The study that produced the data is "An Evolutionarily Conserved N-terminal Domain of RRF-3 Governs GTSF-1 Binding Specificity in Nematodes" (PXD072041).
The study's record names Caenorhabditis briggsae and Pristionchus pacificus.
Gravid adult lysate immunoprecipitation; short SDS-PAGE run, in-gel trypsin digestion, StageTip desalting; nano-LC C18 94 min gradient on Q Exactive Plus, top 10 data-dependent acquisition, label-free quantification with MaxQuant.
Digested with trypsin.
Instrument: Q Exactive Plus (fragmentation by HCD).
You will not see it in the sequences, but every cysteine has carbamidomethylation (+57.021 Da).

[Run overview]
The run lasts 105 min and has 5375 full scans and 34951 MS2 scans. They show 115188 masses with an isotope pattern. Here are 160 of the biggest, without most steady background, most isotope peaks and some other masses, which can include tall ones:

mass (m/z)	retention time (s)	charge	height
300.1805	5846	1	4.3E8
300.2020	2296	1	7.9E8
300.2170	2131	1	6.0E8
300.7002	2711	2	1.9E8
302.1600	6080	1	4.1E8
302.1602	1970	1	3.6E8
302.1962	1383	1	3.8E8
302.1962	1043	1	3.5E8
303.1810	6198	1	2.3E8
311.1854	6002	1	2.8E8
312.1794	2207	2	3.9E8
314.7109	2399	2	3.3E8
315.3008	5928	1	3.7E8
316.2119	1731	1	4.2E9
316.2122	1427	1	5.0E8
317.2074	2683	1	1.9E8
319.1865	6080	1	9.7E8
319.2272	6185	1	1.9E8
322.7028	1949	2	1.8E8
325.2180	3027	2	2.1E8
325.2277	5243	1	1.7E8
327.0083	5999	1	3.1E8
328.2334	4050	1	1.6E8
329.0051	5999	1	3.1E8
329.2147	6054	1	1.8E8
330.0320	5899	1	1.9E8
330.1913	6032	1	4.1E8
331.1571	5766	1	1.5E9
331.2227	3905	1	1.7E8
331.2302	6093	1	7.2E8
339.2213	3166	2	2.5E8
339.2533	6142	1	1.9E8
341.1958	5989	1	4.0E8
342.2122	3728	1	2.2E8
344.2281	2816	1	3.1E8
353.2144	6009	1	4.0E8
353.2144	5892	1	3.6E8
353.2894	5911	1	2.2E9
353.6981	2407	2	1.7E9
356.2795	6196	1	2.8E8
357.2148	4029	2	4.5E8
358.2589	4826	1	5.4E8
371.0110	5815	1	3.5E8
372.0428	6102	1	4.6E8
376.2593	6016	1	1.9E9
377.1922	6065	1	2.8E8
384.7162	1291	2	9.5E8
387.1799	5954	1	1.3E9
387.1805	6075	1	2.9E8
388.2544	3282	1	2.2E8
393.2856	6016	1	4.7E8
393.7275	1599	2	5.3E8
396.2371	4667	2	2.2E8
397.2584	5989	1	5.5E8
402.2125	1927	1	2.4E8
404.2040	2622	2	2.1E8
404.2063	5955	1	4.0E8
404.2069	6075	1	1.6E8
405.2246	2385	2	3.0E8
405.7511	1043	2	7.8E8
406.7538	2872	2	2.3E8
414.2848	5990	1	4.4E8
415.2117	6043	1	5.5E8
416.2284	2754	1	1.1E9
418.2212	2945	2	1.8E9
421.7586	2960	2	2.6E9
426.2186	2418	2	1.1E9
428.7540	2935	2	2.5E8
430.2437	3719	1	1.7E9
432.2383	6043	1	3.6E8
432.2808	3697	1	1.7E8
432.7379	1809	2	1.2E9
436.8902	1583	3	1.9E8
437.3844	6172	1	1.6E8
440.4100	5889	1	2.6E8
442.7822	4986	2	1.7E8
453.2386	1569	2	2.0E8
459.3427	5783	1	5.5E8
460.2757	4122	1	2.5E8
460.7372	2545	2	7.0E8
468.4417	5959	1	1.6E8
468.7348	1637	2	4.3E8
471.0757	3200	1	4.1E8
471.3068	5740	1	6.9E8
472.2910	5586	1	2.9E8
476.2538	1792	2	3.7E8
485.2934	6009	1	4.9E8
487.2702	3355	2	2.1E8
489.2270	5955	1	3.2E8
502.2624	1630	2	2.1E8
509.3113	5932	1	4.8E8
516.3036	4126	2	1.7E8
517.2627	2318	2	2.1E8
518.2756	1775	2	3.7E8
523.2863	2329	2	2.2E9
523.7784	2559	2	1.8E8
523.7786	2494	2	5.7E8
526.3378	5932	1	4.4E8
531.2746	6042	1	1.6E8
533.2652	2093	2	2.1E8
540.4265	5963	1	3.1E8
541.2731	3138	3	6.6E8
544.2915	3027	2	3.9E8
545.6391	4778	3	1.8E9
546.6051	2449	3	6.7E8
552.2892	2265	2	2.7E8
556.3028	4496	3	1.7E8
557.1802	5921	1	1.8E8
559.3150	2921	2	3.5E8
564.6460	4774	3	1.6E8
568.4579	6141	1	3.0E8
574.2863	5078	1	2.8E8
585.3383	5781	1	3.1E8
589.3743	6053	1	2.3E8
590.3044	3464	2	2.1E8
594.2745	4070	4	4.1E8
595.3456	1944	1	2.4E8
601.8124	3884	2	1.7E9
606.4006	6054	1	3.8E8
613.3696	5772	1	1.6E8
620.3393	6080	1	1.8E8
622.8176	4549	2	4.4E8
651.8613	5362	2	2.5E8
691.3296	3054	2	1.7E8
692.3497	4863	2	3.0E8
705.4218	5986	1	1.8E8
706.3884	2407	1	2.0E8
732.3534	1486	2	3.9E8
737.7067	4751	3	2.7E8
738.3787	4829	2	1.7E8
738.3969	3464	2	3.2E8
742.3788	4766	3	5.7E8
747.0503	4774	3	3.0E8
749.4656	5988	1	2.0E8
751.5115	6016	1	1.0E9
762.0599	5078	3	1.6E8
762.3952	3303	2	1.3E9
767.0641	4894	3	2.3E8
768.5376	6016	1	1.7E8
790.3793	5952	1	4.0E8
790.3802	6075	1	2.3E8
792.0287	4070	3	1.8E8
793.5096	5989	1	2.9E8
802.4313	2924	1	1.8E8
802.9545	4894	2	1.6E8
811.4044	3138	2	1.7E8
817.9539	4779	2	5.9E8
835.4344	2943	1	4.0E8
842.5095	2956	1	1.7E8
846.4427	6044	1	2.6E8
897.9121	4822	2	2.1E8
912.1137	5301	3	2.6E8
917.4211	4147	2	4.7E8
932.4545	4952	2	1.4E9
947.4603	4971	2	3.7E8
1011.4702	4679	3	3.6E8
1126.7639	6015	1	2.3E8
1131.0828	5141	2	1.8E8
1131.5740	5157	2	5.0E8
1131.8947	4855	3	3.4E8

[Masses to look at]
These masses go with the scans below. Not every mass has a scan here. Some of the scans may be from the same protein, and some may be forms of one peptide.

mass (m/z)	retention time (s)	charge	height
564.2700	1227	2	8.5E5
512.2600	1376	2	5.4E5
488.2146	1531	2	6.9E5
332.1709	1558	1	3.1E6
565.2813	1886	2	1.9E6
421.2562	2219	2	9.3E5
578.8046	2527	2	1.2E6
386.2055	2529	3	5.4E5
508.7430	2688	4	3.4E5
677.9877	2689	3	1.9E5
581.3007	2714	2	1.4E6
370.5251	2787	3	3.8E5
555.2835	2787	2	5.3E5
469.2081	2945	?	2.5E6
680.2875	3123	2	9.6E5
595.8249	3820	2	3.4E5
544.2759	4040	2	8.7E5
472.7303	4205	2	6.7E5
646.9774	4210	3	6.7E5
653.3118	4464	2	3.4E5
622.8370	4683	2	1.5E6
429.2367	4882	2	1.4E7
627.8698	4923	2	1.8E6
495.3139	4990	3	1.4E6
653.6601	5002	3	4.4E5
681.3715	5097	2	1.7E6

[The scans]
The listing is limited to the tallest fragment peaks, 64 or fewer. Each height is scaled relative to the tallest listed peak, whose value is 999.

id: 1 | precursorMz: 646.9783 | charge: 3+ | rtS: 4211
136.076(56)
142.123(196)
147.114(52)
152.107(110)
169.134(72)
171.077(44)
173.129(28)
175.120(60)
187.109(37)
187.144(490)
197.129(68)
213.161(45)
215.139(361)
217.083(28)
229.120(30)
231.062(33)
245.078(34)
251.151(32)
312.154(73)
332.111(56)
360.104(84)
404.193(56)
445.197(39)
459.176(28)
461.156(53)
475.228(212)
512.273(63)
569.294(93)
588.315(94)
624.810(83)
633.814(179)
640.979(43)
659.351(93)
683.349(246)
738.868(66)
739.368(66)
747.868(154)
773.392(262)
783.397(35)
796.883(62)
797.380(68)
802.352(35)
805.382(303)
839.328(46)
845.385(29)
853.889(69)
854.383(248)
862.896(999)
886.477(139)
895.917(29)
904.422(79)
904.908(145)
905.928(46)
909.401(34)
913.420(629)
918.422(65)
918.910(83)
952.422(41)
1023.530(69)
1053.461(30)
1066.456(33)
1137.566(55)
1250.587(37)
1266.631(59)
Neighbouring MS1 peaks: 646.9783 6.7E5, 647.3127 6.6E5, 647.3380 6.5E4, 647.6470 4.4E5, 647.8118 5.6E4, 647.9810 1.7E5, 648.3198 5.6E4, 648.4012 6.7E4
Assigned peaks:
- 404.193: y3 +NRD
- 475.228: y4 +A
- 588.315: y5 +I
- 659.351: y6 +A
- 773.392: y7 +N
- 886.477: y8 +L
- 1023.530: y9 +H
- 512.273: y9^2
- 1137.566: y10 +N
- 569.294: y10^2
- 1266.631: y11 +E
- 633.814: y11^2
- 683.349: y12^2 +V
- 747.868: y13^2 +E
- 805.382: y14^2 +D
- 862.896: y15^2 +D
- 913.420: y16^2 +T
- 215.139: b2 +LT
- 445.197: b4 +DD
- 802.352: b7 +EVE
- 1053.461: b9 +NH
- 624.810: y11-18^2
- 738.868: y13-18^2
- 739.368: y13-17^2
- 796.883: y14-17^2
- 853.889: y15-18^2
- 854.383: y15-17^2
- 904.422: y16-18^2
- 904.908: y16-17^2
- 197.129: b2-18
- 312.154: b3-18
- 187.144: a2
- 640.979: parent-18^3
- 217.083: int(TD)
- 229.120: int(EV)
- 231.062: int(DD)
- 245.078: int(DE)
- 251.151: int(HL)
- 332.111: int(TDD)
- 360.104: int(DDE)
- 459.176: int(DDEV)
- 461.156: int(TDDE)
- 797.380: y14-17^2 iso1
Peptide call: LTDDEVENHLNAIANRD
Certainty: 0.99

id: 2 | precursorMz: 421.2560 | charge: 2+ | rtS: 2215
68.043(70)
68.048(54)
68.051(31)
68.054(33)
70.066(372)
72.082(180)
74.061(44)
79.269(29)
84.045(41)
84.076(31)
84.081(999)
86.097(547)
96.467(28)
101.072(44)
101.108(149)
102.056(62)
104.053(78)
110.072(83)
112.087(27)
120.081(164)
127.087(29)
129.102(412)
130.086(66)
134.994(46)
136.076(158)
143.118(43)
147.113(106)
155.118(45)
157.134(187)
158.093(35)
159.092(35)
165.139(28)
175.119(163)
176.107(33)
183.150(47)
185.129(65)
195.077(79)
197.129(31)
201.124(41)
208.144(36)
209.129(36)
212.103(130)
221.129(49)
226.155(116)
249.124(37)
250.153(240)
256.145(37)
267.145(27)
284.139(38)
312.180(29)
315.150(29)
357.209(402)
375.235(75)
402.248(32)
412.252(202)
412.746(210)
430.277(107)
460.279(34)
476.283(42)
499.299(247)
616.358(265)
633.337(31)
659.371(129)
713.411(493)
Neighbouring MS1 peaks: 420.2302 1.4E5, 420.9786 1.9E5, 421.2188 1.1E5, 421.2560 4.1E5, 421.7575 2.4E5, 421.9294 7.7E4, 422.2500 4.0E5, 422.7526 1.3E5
Assigned peaks:
- 175.119: y1 +R
- 430.277: y4 +ALA
- 616.358: y5 +W
- 713.411: y6 +P
- 357.209: y6^2
- 226.155: b2 +KP
- 158.093: y1-17
- 208.144: b2-18
- 209.129: b2-17
- 101.108: a1
- 412.252: parent-18^2
- 412.746: parent-17^2
- 157.134: int(AL-28)
- 185.129: int(AL)
- 256.145: int(PW-28)
- 284.139: int(PW)
- 70.066: Imm-P
- 84.081: Imm-K-17
- 86.097: Imm-L/I
- 112.087: Imm-R-17
- 159.092: Imm-W
Peptide call: KPWALAR
Certainty: 0.65

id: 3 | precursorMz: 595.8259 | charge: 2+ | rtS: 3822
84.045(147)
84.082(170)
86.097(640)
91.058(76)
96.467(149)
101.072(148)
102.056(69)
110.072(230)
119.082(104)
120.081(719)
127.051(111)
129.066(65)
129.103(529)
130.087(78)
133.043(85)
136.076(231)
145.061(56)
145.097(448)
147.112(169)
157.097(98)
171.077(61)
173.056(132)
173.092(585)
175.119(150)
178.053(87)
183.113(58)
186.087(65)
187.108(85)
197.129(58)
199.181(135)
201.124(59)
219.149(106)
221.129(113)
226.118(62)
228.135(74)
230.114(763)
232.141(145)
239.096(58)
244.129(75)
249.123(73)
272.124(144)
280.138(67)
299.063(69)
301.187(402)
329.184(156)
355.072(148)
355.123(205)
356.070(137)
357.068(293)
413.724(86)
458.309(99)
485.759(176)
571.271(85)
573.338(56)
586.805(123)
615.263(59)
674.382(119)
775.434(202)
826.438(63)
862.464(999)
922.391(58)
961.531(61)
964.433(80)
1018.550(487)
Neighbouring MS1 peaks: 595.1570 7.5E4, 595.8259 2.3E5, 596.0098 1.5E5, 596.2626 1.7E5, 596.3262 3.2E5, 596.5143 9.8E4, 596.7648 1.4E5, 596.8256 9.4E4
Assigned peaks:
- 175.119: y1 +R
- 232.141: y2 +G
- 458.309: y4 +LL
- 573.338: y5 +D
- 674.382: y6 +T
- 775.434: y7 +T
- 862.464: y8 +S
- 961.531: y9 +V
- 1018.550: y10 +G
- 173.092: b2 +TA
- 230.114: b3 +G
- 329.184: b4 +V
- 145.097: a2
- 301.187: a4
- 101.072: int(AG-28)
- 129.066: int(AG)
- 129.103: int(GV-28)
- 157.097: int(GV)
- 187.108: int(VS)
- 226.118: int(GVS-18)
- 228.135: int(AGV)
- 244.129: int(GVS)
- 86.097: Imm-L/I
Peptide call: TAGVSTTDLLGR
Certainty: 0.99

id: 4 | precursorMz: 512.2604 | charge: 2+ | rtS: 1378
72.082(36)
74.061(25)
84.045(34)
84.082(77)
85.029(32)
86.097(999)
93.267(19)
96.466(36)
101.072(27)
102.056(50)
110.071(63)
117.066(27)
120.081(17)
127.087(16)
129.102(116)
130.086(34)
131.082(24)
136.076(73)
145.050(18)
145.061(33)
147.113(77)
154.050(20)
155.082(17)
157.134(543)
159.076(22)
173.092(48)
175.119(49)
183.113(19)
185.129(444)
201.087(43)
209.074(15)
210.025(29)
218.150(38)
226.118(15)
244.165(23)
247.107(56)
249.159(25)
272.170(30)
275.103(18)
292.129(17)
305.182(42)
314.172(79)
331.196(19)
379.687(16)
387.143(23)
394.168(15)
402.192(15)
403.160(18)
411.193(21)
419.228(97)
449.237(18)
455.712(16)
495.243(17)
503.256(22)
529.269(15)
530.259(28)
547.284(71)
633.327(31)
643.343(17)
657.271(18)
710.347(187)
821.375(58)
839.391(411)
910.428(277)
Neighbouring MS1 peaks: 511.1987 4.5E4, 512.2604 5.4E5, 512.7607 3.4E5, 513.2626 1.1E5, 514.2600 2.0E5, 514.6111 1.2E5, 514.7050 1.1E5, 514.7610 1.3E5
Assigned peaks:
- 147.113: y1 +K
- 218.150: y2 +A
- 305.182: y3 +S
- 419.228: y4 +N
- 547.284: y5 +Q
- 710.347: y6 +Y
- 839.391: y7 +E
- 910.428: y8 +A
- 185.129: b2 +LA
- 314.172: b3 +E
- 129.102: y1-18
- 130.086: y1-17
- 529.269: y5-18
- 530.259: y5-17
- 821.375: y7-18
- 411.193: y7-18^2
- 157.134: a2
- 503.256: parent-18^2
- 131.082: int(SA-28)
- 159.076: int(SA)
- 173.092: int(AE-28)
- 201.087: int(AE)
- 292.129: int(YQ)
- 84.045: Imm-E-18
- 84.082: Imm-K-17
- 86.097: Imm-L/I
- 101.072: Imm-Q
- 102.056: Imm-E
- 136.076: Imm-Y
Peptide call: LAEYQNSAK
Certainty: 0.99

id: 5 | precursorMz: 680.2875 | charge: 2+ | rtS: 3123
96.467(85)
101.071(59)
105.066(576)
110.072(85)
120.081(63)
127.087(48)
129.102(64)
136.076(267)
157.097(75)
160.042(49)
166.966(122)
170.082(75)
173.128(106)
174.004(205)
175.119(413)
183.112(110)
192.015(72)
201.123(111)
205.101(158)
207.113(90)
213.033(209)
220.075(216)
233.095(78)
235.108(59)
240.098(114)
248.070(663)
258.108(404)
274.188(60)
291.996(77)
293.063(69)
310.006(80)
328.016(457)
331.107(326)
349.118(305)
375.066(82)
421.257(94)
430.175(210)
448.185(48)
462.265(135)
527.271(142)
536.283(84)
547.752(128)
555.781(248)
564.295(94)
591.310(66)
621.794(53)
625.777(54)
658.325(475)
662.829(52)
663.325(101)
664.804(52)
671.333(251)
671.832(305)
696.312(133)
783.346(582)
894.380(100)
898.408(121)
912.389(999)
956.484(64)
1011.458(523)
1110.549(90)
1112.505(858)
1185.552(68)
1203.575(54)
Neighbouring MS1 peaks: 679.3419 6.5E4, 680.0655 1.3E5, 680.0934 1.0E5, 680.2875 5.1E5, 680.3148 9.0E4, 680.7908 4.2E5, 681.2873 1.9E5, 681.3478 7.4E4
Assigned peaks:
- 175.119: y1 +R
- 274.188: y2 +V
- 421.257: y3 +F
- 536.283: y4 +D
- 696.312: y5 +C
- 783.346: y6 +S
- 912.389: y7 +E
- 1011.458: y8 +V
- 1112.505: y9 +T
- 248.070: b2 +SC
- 349.118: b3 +T
- 448.185: b4 +V
- 894.380: y7-18
- 547.752: y9-18^2
- 331.107: b3-18
- 430.175: b4-18
- 220.075: a2
- 173.128: int(TV-28)
- 183.112: int(TV-18)
- 201.123: int(TV)
- 120.081: Imm-F
Peptide call: SCTVESCDFVR
Certainty: 0.99

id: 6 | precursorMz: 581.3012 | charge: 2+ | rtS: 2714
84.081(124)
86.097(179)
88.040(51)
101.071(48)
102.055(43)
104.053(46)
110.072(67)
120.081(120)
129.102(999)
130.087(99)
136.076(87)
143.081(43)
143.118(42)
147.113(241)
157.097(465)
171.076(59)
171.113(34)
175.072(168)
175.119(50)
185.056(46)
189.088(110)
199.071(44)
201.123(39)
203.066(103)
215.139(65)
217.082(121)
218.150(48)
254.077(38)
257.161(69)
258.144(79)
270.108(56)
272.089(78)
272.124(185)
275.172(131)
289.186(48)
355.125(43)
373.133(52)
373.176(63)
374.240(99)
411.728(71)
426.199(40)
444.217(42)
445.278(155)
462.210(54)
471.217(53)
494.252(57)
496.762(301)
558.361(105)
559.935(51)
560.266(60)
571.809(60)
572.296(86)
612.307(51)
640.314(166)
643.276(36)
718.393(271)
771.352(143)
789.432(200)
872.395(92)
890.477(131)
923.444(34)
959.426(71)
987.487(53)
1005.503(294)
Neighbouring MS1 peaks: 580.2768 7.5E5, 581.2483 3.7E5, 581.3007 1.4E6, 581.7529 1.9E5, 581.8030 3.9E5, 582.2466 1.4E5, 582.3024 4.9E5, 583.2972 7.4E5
Assigned peaks:
- 147.113: y1 +K
- 275.172: y2 +Q
- 374.240: y3 +V
- 445.278: y4 +A
- 558.361: y5 +I
- 718.393: y6 +C
- 789.432: y7 +A
- 890.477: y8 +T
- 1005.503: y9 +D
- 157.097: b2 +GV
- 272.124: b3 +D
- 373.176: b4 +T
- 130.087: y1-17
- 257.161: y2-18
- 258.144: y2-17
- 987.487: y9-18
- 494.252: y9-18^2
- 426.199: b5-18
- 129.102: a2
- 572.296: parent-18^2
- 143.118: int(AV-28)
- 171.113: int(AV)
- 189.088: int(DT-28)
- 199.071: int(DT-18)
- 217.082: int(DT)
- 84.081: Imm-K-17
- 86.097: Imm-L/I
- 88.040: Imm-D
- 101.071: Imm-Q
Peptide call: GVDTACIAVQK
Certainty: 0.99

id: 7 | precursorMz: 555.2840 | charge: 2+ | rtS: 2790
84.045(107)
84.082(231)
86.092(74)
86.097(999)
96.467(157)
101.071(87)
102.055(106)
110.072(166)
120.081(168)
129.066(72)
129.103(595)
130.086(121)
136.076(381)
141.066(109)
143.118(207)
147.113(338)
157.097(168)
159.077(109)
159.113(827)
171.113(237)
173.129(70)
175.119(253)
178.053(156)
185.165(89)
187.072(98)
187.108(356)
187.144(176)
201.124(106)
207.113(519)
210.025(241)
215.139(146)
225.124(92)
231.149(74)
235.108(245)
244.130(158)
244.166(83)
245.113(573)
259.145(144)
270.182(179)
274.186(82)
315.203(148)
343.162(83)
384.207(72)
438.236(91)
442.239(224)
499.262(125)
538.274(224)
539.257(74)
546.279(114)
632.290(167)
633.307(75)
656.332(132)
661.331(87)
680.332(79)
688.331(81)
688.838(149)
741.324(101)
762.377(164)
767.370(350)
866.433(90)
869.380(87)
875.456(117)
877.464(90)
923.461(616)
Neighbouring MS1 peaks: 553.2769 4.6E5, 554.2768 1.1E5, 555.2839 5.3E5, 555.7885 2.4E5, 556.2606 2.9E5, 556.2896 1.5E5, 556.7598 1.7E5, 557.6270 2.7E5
Assigned peaks:
- 175.119: y1 +R
- 274.186: y2 +V
- 680.332: y5 +NYE
- 767.370: y6 +S
- 866.433: y7 +V
- 923.461: y8 +G
- 187.108: b2 +SV
- 244.130: b3 +G
- 159.113: a2
- 546.279: parent-18^2
- 84.045: Imm-E-18
- 102.055: Imm-E
- 136.076: Imm-Y
Peptide call: SVGVSNYEVR
Certainty: 0.90

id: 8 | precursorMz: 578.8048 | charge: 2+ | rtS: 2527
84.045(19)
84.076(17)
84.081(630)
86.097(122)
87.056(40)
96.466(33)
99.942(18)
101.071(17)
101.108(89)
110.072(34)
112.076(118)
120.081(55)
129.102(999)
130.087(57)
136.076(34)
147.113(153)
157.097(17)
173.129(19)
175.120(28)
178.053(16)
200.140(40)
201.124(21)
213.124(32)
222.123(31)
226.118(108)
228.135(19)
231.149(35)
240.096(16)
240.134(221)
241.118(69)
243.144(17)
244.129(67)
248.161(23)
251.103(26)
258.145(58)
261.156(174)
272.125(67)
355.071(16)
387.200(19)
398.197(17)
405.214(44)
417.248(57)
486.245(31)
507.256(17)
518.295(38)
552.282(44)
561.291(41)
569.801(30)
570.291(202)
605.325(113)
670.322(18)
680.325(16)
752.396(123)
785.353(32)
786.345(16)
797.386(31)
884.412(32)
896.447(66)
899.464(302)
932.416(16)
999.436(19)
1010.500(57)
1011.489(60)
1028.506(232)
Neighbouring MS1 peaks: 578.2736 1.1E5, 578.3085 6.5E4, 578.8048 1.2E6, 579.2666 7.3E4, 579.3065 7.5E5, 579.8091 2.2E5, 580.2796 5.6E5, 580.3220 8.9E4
Assigned peaks:
- 147.113: y1 +K
- 261.156: y2 +N
- 417.248: y4 +GV
- 518.295: y5 +T
- 605.325: y6 +S
- 752.396: y7 +F
- 899.464: y8 +F
- 1028.506: y9 +E
- 258.145: b2 +KE
- 405.214: b3 +F
- 552.282: b4 +F
- 797.386: b7 +STG
- 896.447: b8 +V
- 1010.500: b9 +N
- 129.102: y1-18
- 130.087: y1-17
- 243.144: y2-18
- 244.129: y2-17
- 1011.489: y9-17
- 240.134: b2-18
- 241.118: b2-17
- 387.200: b3-18
- 101.108: a1
- 569.801: parent-18^2
- 570.291: parent-17^2
- 157.097: int(GV)
- 84.045: Imm-E-18
- 84.081: Imm-K-17
- 87.056: Imm-N
- 120.081: Imm-F
Peptide call: KEFFSTGVNK
Certainty: 0.99

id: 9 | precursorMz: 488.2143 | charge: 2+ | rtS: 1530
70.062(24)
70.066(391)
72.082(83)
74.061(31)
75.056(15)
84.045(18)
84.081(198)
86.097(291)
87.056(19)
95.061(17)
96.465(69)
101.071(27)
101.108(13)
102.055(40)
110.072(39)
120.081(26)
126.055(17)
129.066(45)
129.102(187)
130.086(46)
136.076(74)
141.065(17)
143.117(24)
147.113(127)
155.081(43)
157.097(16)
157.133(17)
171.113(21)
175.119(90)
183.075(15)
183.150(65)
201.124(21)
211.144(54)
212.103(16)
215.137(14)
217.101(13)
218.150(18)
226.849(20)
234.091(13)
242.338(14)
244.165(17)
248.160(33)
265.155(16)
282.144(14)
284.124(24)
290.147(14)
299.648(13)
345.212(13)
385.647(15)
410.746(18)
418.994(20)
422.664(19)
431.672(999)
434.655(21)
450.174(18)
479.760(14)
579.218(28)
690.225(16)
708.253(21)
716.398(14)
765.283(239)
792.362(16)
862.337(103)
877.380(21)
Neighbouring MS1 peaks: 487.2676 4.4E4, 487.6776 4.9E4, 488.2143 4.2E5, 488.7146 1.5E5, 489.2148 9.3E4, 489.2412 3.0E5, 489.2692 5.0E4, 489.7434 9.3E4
Assigned peaks:
- 175.119: y1 +R
- 290.147: y2 +D
- 450.174: y3 +C
- 579.218: y4 +E
- 765.283: y6 +GE
- 862.337: y7 +P
- 431.672: y7^2
- 211.144: b2 +LP
- 422.664: y7-18^2
- 183.150: a2
- 155.081: int(PG)
- 284.124: int(PGE)
- 70.066: Imm-P
- 84.045: Imm-E-18
- 86.097: Imm-L/I
- 102.055: Imm-E
Peptide call: LPGEECDR
Certainty: 0.99

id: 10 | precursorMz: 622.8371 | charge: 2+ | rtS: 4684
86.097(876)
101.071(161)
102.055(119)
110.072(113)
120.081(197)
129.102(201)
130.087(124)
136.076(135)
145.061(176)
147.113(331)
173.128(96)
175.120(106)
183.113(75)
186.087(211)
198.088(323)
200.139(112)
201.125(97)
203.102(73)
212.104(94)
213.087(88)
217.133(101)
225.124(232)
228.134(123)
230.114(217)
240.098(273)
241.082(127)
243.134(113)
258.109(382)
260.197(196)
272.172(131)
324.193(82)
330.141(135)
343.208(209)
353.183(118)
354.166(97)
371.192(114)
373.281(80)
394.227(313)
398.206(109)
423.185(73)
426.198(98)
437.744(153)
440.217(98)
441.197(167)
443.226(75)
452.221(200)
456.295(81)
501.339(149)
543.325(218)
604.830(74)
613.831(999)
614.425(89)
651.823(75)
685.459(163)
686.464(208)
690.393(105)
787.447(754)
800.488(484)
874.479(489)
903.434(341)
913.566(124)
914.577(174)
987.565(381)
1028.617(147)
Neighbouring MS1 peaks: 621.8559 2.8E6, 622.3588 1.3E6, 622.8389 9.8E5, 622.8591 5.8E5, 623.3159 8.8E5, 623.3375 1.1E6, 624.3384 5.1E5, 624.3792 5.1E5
Assigned peaks:
- 175.120: y1 +R
- 272.172: y2 +P
- 343.208: y3 +A
- 456.295: y4 +I
- 543.325: y5 +S
- 690.393: y6 +F
- 787.447: y7 +P
- 394.227: y7^2
- 874.479: y8 +S
- 437.744: y8^2
- 987.565: y9 +I
- 258.109: b2 +QE
- 371.192: b3 +I
- 240.098: b2-18
- 241.082: b2-17
- 353.183: b3-18
- 354.166: b3-17
- 440.217: b4-18
- 441.197: b4-17
- 101.071: a1
- 230.114: a2
- 613.831: parent-18^2
- 173.128: int(IS-28)
- 183.113: int(IS-18)
- 201.125: int(IS)
- 225.124: int(EI-18)
- 243.134: int(EI)
- 86.097: Imm-L/I
- 102.055: Imm-E
- 120.081: Imm-F
Peptide call: QEISPFSIAPR
Certainty: 0.99
Looks chimeric with: GSANLDAIQIIK (2+), giving b2 145.061, y1 147.113, y2 260.197, b4 330.141, y3 373.281, b5 443.226, y4 501.339, y5 614.425, y6 685.459, y7 800.488

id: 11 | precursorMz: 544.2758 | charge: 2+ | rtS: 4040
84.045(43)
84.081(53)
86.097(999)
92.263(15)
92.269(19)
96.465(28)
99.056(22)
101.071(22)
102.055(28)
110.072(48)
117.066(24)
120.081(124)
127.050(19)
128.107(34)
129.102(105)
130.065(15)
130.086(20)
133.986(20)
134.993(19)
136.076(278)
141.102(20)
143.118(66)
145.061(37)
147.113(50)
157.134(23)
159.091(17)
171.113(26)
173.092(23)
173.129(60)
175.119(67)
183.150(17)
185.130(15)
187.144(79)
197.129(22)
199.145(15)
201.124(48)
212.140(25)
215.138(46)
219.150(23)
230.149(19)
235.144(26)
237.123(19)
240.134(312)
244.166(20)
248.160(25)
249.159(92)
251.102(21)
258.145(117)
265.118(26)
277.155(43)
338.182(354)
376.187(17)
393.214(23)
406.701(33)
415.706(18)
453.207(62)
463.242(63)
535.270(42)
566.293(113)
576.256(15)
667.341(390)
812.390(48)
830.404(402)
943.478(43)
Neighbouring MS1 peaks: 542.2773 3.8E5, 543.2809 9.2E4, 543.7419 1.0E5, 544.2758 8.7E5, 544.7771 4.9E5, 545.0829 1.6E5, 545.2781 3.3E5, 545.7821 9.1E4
Assigned peaks:
- 175.119: y1 +R
- 338.182: y2 +Y
- 453.207: y3 +D
- 566.293: y4 +L
- 667.341: y5 +T
- 830.404: y6 +Y
- 415.706: y6^2
- 145.061: b2 +GS
- 258.145: b3 +L
- 812.390: y6-18
- 406.701: y6-18^2
- 463.242: y7-18^2
- 127.050: b2-18
- 240.134: b3-18
- 117.066: a2
- 230.149: a3
- 535.270: parent-18^2
- 173.129: int(SL-28)
- 187.144: int(TL-28)
- 197.129: int(TL-18)
- 201.124: int(SL)
- 215.138: int(TL)
- 237.123: int(YT-28)
- 249.159: int(LY-28)
- 265.118: int(YT)
- 277.155: int(LY)
- 86.097: Imm-L/I
- 136.076: Imm-Y
Peptide call: GSLYTLDYR
Certainty: 0.99

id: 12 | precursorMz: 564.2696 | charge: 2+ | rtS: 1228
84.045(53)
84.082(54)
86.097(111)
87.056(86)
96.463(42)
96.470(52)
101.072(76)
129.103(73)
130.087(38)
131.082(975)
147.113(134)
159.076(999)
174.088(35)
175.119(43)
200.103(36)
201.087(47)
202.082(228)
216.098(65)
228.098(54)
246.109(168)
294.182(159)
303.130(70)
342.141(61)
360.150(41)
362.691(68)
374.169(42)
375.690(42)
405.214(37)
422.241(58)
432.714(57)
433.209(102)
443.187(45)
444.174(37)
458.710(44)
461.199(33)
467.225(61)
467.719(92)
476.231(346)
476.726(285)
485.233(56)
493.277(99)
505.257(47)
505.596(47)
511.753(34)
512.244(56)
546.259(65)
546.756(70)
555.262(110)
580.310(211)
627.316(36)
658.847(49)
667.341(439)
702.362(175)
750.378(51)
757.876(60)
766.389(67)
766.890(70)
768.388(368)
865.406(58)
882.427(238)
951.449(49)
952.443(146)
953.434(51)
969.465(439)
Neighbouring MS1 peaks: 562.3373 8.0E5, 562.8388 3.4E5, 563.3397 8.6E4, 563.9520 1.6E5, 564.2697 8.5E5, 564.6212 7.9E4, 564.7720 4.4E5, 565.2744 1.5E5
Assigned peaks:
- 147.113: y1 +K
- 294.182: y2 +F
- 422.241: y3 +Q
- 493.277: y4 +A
- 580.310: y5 +S
- 667.341: y6 +S
- 768.388: y7 +T
- 882.427: y8 +N
- 969.465: y9 +S
- 485.233: y9^2
- 159.076: b2 +SA
- 246.109: b3 +S
- 360.150: b4 +N
- 461.199: b5 +T
- 129.103: y1-18
- 130.087: y1-17
- 405.214: y3-17
- 750.378: y7-18
- 375.690: y7-18^2
- 865.406: y8-17
- 432.714: y8-18^2
- 433.209: y8-17^2
- 951.449: y9-18
- 952.443: y9-17
- 476.231: y9-18^2
- 476.726: y9-17^2
- 511.753: y10-18^2
- 512.244: y10-17^2
- 228.098: b3-18
- 342.141: b4-18
- 443.187: b5-18
- 444.174: b5-17
- 131.082: a2
- 555.262: parent-18^2
- 174.088: int(SN-28)
- 200.103: int(AQ)
- 202.082: int(SN)
- 216.098: int(NT)
- 303.130: int(SNT)
- 374.169: int(ASNT)
- 84.045: Imm-Q-17
- 84.082: Imm-K-17
- 87.056: Imm-N
- 101.072: Imm-Q
Peptide call: SASNTSSAQFK
Certainty: 0.99

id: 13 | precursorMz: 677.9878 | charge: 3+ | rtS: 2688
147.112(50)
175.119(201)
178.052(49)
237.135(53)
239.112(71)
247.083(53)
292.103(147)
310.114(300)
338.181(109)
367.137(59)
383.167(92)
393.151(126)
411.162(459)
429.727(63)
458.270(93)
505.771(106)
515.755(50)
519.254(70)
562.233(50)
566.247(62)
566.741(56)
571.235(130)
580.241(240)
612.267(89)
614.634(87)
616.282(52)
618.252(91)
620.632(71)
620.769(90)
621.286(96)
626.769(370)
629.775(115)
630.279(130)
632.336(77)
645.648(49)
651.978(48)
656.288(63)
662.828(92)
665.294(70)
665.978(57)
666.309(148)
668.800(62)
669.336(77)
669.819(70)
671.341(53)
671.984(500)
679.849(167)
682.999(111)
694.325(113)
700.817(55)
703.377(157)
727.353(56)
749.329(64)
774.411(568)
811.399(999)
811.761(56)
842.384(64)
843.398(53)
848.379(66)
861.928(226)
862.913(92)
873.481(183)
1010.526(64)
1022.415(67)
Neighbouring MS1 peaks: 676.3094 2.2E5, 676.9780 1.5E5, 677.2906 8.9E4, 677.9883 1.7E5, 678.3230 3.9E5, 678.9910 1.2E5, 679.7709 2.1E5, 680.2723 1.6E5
Assigned peaks:
- 175.119: y1 +R
- 519.254: y5
- 632.336: y6 +L
- 703.377: y7 +A
- 774.411: y8 +A
- 873.481: y9 +V
- 1010.526: y10 +H
- 505.771: y10^2
- 662.828: y13^2 +GEQ
- 727.353: y14^2 +E
- 811.399: y16^2 +PA
- 861.928: y17^2 +T
- 310.114: b3 +GDH
- 411.162: b4 +T
- 1022.415: b10
- 580.241: b11^2 +H
- 629.775: b12^2 +V
- 665.294: b13^2 +A
- 700.817: b14^2 +A
- 843.398: b17^2 +LTA
- 292.103: b3-18
- 393.151: b4-18
- 571.235: b11-18^2
- 620.769: b12-18^2
- 656.288: b13-18^2
- 383.167: a4
- 671.984: parent-18^3
- 237.135: int(HV)
- 239.112: int(HT)
- 630.279: b12^2 iso1
Peptide call: GDHTPAEGEQHVAALTAGDR
Certainty: 0.99

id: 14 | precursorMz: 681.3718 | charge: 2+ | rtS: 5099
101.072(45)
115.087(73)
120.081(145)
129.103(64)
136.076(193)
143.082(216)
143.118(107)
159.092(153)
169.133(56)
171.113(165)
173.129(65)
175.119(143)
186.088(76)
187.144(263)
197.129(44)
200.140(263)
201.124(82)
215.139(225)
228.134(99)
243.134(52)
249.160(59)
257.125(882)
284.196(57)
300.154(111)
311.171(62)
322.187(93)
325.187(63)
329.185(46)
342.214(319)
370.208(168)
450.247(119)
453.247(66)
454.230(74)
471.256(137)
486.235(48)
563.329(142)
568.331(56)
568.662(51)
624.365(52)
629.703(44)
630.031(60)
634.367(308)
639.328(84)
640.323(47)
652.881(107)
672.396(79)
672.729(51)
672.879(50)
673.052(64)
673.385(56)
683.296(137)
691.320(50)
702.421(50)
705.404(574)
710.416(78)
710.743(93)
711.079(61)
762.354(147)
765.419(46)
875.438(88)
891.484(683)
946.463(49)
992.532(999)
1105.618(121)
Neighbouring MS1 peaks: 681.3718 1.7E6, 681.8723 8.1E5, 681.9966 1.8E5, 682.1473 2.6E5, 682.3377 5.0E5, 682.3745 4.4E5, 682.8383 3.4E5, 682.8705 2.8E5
Assigned peaks:
- 175.119: y1 +R
- 322.187: y2 +F
- 450.247: y3 +Q
- 563.329: y4 +L
- 634.367: y5 +A
- 705.404: y6 +A
- 891.484: y7 +W
- 992.532: y8 +T
- 1105.618: y9 +I
- 143.082: b2 +AA
- 257.125: b3 +N
- 370.208: b4 +I
- 471.256: b5 +T
- 453.247: b5-18
- 454.230: b5-17
- 639.328: b6-18
- 115.087: a2
- 342.214: a4
- 186.088: int(AN)
- 187.144: int(IT-28)
- 197.129: int(IT-18)
- 200.140: int(NI-28)
- 215.139: int(IT)
- 228.134: int(NI)
- 311.171: int(NIT-18)
- 329.185: int(NIT)
- 101.072: Imm-Q
- 120.081: Imm-F
- 159.092: Imm-W
Peptide call: AANITWAALQFR
Certainty: 0.99

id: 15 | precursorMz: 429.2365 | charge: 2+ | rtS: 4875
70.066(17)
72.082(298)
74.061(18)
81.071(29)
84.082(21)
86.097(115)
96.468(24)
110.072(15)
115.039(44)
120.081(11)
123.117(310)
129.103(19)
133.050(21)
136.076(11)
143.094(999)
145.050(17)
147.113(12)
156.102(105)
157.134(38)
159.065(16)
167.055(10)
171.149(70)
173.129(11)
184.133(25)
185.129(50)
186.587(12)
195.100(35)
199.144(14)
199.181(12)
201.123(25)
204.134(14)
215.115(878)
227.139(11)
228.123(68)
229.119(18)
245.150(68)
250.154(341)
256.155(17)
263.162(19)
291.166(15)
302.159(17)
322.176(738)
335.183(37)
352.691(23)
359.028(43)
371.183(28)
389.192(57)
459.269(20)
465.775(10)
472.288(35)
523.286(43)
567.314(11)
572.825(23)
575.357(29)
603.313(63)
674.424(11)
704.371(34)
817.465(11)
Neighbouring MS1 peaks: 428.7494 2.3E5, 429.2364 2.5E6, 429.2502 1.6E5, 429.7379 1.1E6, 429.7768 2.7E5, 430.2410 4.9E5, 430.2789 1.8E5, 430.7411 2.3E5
Assigned peaks: none made
Peptide call: not identified

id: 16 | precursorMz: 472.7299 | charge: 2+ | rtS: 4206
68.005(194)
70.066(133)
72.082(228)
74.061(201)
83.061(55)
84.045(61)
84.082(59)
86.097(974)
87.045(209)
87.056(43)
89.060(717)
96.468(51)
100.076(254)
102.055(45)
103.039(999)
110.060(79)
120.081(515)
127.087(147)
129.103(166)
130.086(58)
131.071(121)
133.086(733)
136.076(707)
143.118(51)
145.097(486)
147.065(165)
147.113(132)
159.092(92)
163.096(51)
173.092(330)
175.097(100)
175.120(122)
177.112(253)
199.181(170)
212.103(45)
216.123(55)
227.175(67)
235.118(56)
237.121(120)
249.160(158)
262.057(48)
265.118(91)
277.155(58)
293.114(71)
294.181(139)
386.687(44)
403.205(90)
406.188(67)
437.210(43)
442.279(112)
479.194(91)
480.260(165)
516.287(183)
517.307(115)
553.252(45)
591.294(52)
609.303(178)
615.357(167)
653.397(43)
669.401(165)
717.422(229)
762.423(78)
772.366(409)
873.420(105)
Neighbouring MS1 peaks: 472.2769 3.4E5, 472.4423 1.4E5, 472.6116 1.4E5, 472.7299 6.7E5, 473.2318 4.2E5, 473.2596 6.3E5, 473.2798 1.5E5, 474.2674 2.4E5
Assigned peaks:
- 147.113: y1 +K
- 294.181: y2 +F
- 480.260: y3 +W
- 609.303: y4 +E
- 772.366: y5 +Y
- 386.687: y5^2
- 873.420: y6 +T
- 437.210: y6^2
- 173.092: b2 +AT
- 129.103: y1-18
- 130.086: y1-17
- 277.155: y2-17
- 591.294: y4-18
- 145.097: a2
- 479.194: int(YEW)
- 74.061: Imm-T
- 84.045: Imm-E-18
- 84.082: Imm-K-17
- 102.055: Imm-E
- 120.081: Imm-F
- 136.076: Imm-Y
- 159.092: Imm-W
Peptide call: ATYEWFK
Certainty: 0.99

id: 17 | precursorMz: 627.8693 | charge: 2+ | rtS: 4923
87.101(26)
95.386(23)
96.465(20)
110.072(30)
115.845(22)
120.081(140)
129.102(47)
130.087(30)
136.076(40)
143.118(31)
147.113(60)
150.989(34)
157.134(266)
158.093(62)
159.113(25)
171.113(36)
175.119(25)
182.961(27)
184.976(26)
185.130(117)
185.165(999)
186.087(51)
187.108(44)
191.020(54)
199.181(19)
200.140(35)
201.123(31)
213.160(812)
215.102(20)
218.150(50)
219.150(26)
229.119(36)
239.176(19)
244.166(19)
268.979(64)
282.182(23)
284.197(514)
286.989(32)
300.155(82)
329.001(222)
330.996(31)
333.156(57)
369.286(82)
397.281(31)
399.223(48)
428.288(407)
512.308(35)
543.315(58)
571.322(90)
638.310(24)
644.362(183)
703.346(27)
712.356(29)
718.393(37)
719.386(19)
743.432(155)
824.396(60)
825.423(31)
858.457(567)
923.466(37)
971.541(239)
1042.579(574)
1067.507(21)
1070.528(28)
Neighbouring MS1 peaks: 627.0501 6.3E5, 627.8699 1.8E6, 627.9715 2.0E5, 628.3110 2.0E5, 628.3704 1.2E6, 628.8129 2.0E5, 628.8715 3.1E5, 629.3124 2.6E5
Assigned peaks:
- 147.113: y1 +K
- 218.150: y2 +A
- 428.288: y4 +PL
- 543.315: y5 +D
- 644.362: y6 +T
- 743.432: y7 +V
- 858.457: y8 +D
- 971.541: y9 +I
- 1042.579: y10 +A
- 571.322: y11^2 +V
- 213.160: b2 +LV
- 284.197: b3 +A
- 397.281: b4 +I
- 512.308: b5 +D
- 129.102: y1-18
- 130.087: y1-17
- 200.140: y2-18
- 201.123: y2-17
- 185.165: a2
- 369.286: a4
- 143.118: int(VA-28)
- 157.134: int(AI-28)
- 171.113: int(VA)
- 185.130: int(AI)
- 187.108: int(DV-28)
- 215.102: int(DV)
- 229.119: int(ID)
- 282.182: int(PLA)
- 300.155: int(AID)
- 399.223: int(VAID)
Peptide call: LVAIDVTDPLAK
Certainty: 0.99

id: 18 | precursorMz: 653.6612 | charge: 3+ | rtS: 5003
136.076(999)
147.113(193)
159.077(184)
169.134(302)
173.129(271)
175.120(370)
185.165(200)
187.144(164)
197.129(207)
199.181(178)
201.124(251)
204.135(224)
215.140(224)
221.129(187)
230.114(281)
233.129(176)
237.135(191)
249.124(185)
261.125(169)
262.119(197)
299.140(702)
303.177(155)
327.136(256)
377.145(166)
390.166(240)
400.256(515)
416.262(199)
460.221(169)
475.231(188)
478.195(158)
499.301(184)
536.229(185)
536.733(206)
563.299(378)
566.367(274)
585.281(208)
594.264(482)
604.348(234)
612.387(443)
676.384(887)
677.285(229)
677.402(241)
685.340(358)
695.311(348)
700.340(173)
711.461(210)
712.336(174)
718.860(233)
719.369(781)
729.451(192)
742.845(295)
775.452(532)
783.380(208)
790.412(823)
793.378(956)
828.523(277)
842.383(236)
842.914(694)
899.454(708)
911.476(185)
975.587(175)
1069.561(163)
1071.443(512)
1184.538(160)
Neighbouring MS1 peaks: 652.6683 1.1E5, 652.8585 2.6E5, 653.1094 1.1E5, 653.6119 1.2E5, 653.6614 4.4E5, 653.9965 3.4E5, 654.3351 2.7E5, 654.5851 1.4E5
Assigned peaks:
- 175.120: y1 +R
- 303.177: y2 +Q
- 416.262: y3 +I
- 563.299: y4 +M[Oxidation]
- 676.384: y5 +L
- 775.452: y6 +V
- 790.412: y13^2
- 594.264: b5
- 695.311: b6 +T
- 842.383: b7 +F
- 1071.443: b9 +ND
- 536.229: b9^2
- 1184.538: b10 +L
- 499.301: y4-64
- 612.387: y5-64
- 377.145: int(FND)
- 478.195: int(TFND)
- 536.733: b9^2 iso1
Peptide call: HNQDVTFNDLVLM[Oxidation]IQR
Certainty: 0.99

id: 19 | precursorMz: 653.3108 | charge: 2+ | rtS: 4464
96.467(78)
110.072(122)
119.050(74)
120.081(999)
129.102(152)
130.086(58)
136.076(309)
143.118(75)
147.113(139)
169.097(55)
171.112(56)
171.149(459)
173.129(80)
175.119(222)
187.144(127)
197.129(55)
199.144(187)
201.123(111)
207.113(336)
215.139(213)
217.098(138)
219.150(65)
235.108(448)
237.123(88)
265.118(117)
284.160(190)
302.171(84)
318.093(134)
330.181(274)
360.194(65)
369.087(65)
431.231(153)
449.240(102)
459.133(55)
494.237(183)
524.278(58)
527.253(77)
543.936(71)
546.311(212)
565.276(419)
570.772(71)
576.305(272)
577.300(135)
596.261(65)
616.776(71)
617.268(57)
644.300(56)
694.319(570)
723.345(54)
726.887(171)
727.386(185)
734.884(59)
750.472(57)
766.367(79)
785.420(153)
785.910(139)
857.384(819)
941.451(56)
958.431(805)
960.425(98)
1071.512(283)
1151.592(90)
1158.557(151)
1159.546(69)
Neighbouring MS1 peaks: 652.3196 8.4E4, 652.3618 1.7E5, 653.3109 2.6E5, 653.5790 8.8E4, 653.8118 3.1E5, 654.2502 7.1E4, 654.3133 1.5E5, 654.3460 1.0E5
Assigned peaks:
- 175.119: y1 +R
- 494.237: y4 +SMT
- 565.276: y5 +A
- 694.319: y6 +E
- 857.384: y7 +Y
- 958.431: y8 +T
- 1071.512: y9 +L
- 1158.557: y10 +S
- 235.108: b2 +FS
- 449.240: b4 +LT
- 527.253: y9-18^2
- 570.772: y10-18^2
- 217.098: b2-18
- 330.181: b3-18
- 431.231: b4-18
- 207.113: a2
- 644.300: parent-18^2
- 173.129: int(SL-28)
- 187.144: int(LT-28)
- 197.129: int(LT-18)
- 201.123: int(SL)
- 215.139: int(LT)
- 237.123: int(TY-28)
- 265.118: int(TY)
- 284.160: int(SLT-18)
- 302.171: int(SLT)
- 120.081: Imm-F
- 136.076: Imm-Y
Peptide call: FSLTYEASMTR
Certainty: 0.99

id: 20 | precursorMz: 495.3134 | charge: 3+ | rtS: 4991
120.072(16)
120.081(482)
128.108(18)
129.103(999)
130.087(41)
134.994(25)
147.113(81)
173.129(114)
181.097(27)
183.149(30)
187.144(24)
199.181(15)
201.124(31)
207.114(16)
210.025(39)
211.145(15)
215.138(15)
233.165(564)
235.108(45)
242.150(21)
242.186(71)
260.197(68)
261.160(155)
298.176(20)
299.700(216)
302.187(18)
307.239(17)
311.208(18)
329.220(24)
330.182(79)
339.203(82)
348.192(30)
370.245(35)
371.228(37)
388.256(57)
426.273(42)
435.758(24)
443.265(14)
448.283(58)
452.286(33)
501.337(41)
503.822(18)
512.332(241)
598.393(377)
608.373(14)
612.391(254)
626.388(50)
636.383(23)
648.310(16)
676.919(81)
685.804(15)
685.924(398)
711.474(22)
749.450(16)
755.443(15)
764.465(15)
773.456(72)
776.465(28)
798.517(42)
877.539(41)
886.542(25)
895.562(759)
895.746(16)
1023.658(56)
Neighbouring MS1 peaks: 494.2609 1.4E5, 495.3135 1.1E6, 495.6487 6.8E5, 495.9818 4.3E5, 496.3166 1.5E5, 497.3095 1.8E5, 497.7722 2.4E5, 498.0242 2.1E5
Assigned peaks:
- 147.113: y1 +K
- 260.197: y2 +L
- 388.256: y3 +Q
- 501.337: y4 +I
- 598.393: y5 +P
- 299.700: y5^2
- 711.474: y6 +L
- 895.562: y8 +PS
- 448.283: y8^2
- 1023.658: y9 +K
- 512.332: y9^2
- 612.391: y11^2 +SI
- 685.924: y12^2 +F
- 261.160: b2 +IF
- 348.192: b3 +S
- 773.456: b7
- 886.542: b8 +L
- 129.103: y1-18
- 130.087: y1-17
- 242.186: y2-18
- 370.245: y3-18
- 371.228: y3-17
- 503.822: y9-17^2
- 676.919: y12-18^2
- 330.182: b3-18
- 443.265: b4-18
- 755.443: b7-18
- 233.165: a2
- 173.129: int(SI-28)
- 183.149: int(LP-28)
- 201.124: int(SI)
- 207.114: int(FS-28)
- 211.145: int(LP)
- 235.108: int(FS)
- 242.150: int(IQ)
- 298.176: int(PSL)
- 311.208: int(SIK-18)
- 329.220: int(SIK)
- 339.203: int(PIQ)
- 426.273: int(SIKP)
- 452.286: int(LPIQ)
- 120.081: Imm-F
Peptide call: IFSIKPSLPIQLK
Certainty: 0.99

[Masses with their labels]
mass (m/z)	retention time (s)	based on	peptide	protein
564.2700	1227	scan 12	SASNTSSAQFK	Carnitine O-palmitoyltransferase (A0A8R1U8Q9)
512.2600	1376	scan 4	LAEYQNSAK	Coatomer subunit epsilon (A0A2A6CZR5)
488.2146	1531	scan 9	LPGEECDR	Carnitine O-palmitoyltransferase (A0A8R1U8Q9)
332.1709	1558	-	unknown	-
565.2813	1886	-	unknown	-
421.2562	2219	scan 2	KPWALAR (uncertain)	Carnitine O-palmitoyltransferase (A0A8R1U8Q9), if the peptide is right
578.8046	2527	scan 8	KEFFSTGVNK	Carnitine O-palmitoyltransferase (A0A8R1U8Q9)
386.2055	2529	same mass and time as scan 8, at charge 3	KEFFSTGVNK	Carnitine O-palmitoyltransferase (A0A8R1U8Q9)
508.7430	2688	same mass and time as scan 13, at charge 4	GDHTPAEGEQHVAALTAGDR	Carnitine O-palmitoyltransferase (A0A8R1U8Q9)
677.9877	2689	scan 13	GDHTPAEGEQHVAALTAGDR	Carnitine O-palmitoyltransferase (A0A8R1U8Q9)
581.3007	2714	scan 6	GVDTACIAVQK	Coatomer subunit epsilon (A0A2A6CZR5)
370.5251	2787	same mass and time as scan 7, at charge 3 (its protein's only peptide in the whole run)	SVGVSNYEVR	C-type lectin (A0A8R1YA74) (rests on one peptide)
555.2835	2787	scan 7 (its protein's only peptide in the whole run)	SVGVSNYEVR	C-type lectin (A0A8R1YA74) (rests on one peptide)
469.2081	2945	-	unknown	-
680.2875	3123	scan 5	SCTVESCDFVR	Carnitine O-palmitoyltransferase (A0A8R1U8Q9)
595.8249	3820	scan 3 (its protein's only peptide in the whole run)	TAGVSTTDLLGR	ethanolamine-phosphate cytidylyltransferase (A0A2A6CT69) (rests on one peptide)
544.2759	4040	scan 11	GSLYTLDYR	inorganic diphosphatase (A0A2A6BYB1)
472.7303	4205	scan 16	ATYEWFK	inorganic diphosphatase (A0A2A6BYB1)
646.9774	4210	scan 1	LTDDEVENHLNAIANRD	Coatomer subunit epsilon (A0A2A6CZR5)
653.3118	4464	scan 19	FSLTYEASMTR	Carnitine O-palmitoyltransferase (A0A8R1U8Q9)
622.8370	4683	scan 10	QEISPFSIAPR	Carnitine O-palmitoyltransferase (A0A8R1U8Q9)
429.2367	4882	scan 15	unknown	-
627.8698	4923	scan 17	LVAIDVTDPLAK	inorganic diphosphatase (A0A2A6BYB1)
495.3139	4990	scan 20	IFSIKPSLPIQLK	Tfg-1 (A0A2A6BVD1)
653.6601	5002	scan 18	HNQDVTFNDLVLM[Oxidation]IQR	Tfg-1 (A0A2A6BVD1)
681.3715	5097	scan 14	AANITWAALQFR	Carnitine O-palmitoyltransferase (A0A8R1U8Q9)

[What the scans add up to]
- Scans 1, 4 and 6: 3 peptides of Coatomer subunit epsilon (WBGene00116892, A0A2A6CZR5, Pristionchus pacificus). These scans cover residues 74-82, 347-357 and 533-549 of its 549 residues.
- Scans 5, 8, 9, 10, 12, 13, 14 and 19: 8 peptides of Carnitine O-palmitoyltransferase (WBGene00099506, A0A8R1U8Q9, Pristionchus pacificus). These scans cover residues 570-581, 587-597, 616-623, 668-687, 695-704, 882-892, 904-914 and 1044-1054 of its 1647 residues. Scan 2 may belong here too.
- Scans 11, 16 and 17: 3 peptides of inorganic diphosphatase (WBGene00098565, A0A2A6BYB1, Pristionchus pacificus). These scans cover residues 1478-1486, 1625-1636 and 1654-1660 of its 1720 residues.
- Scans 18 and 20: 2 peptides of Tfg-1 (WBGene00278627, A0A2A6BVD1, Pristionchus pacificus). These scans cover residues 27-55 of its 448 residues.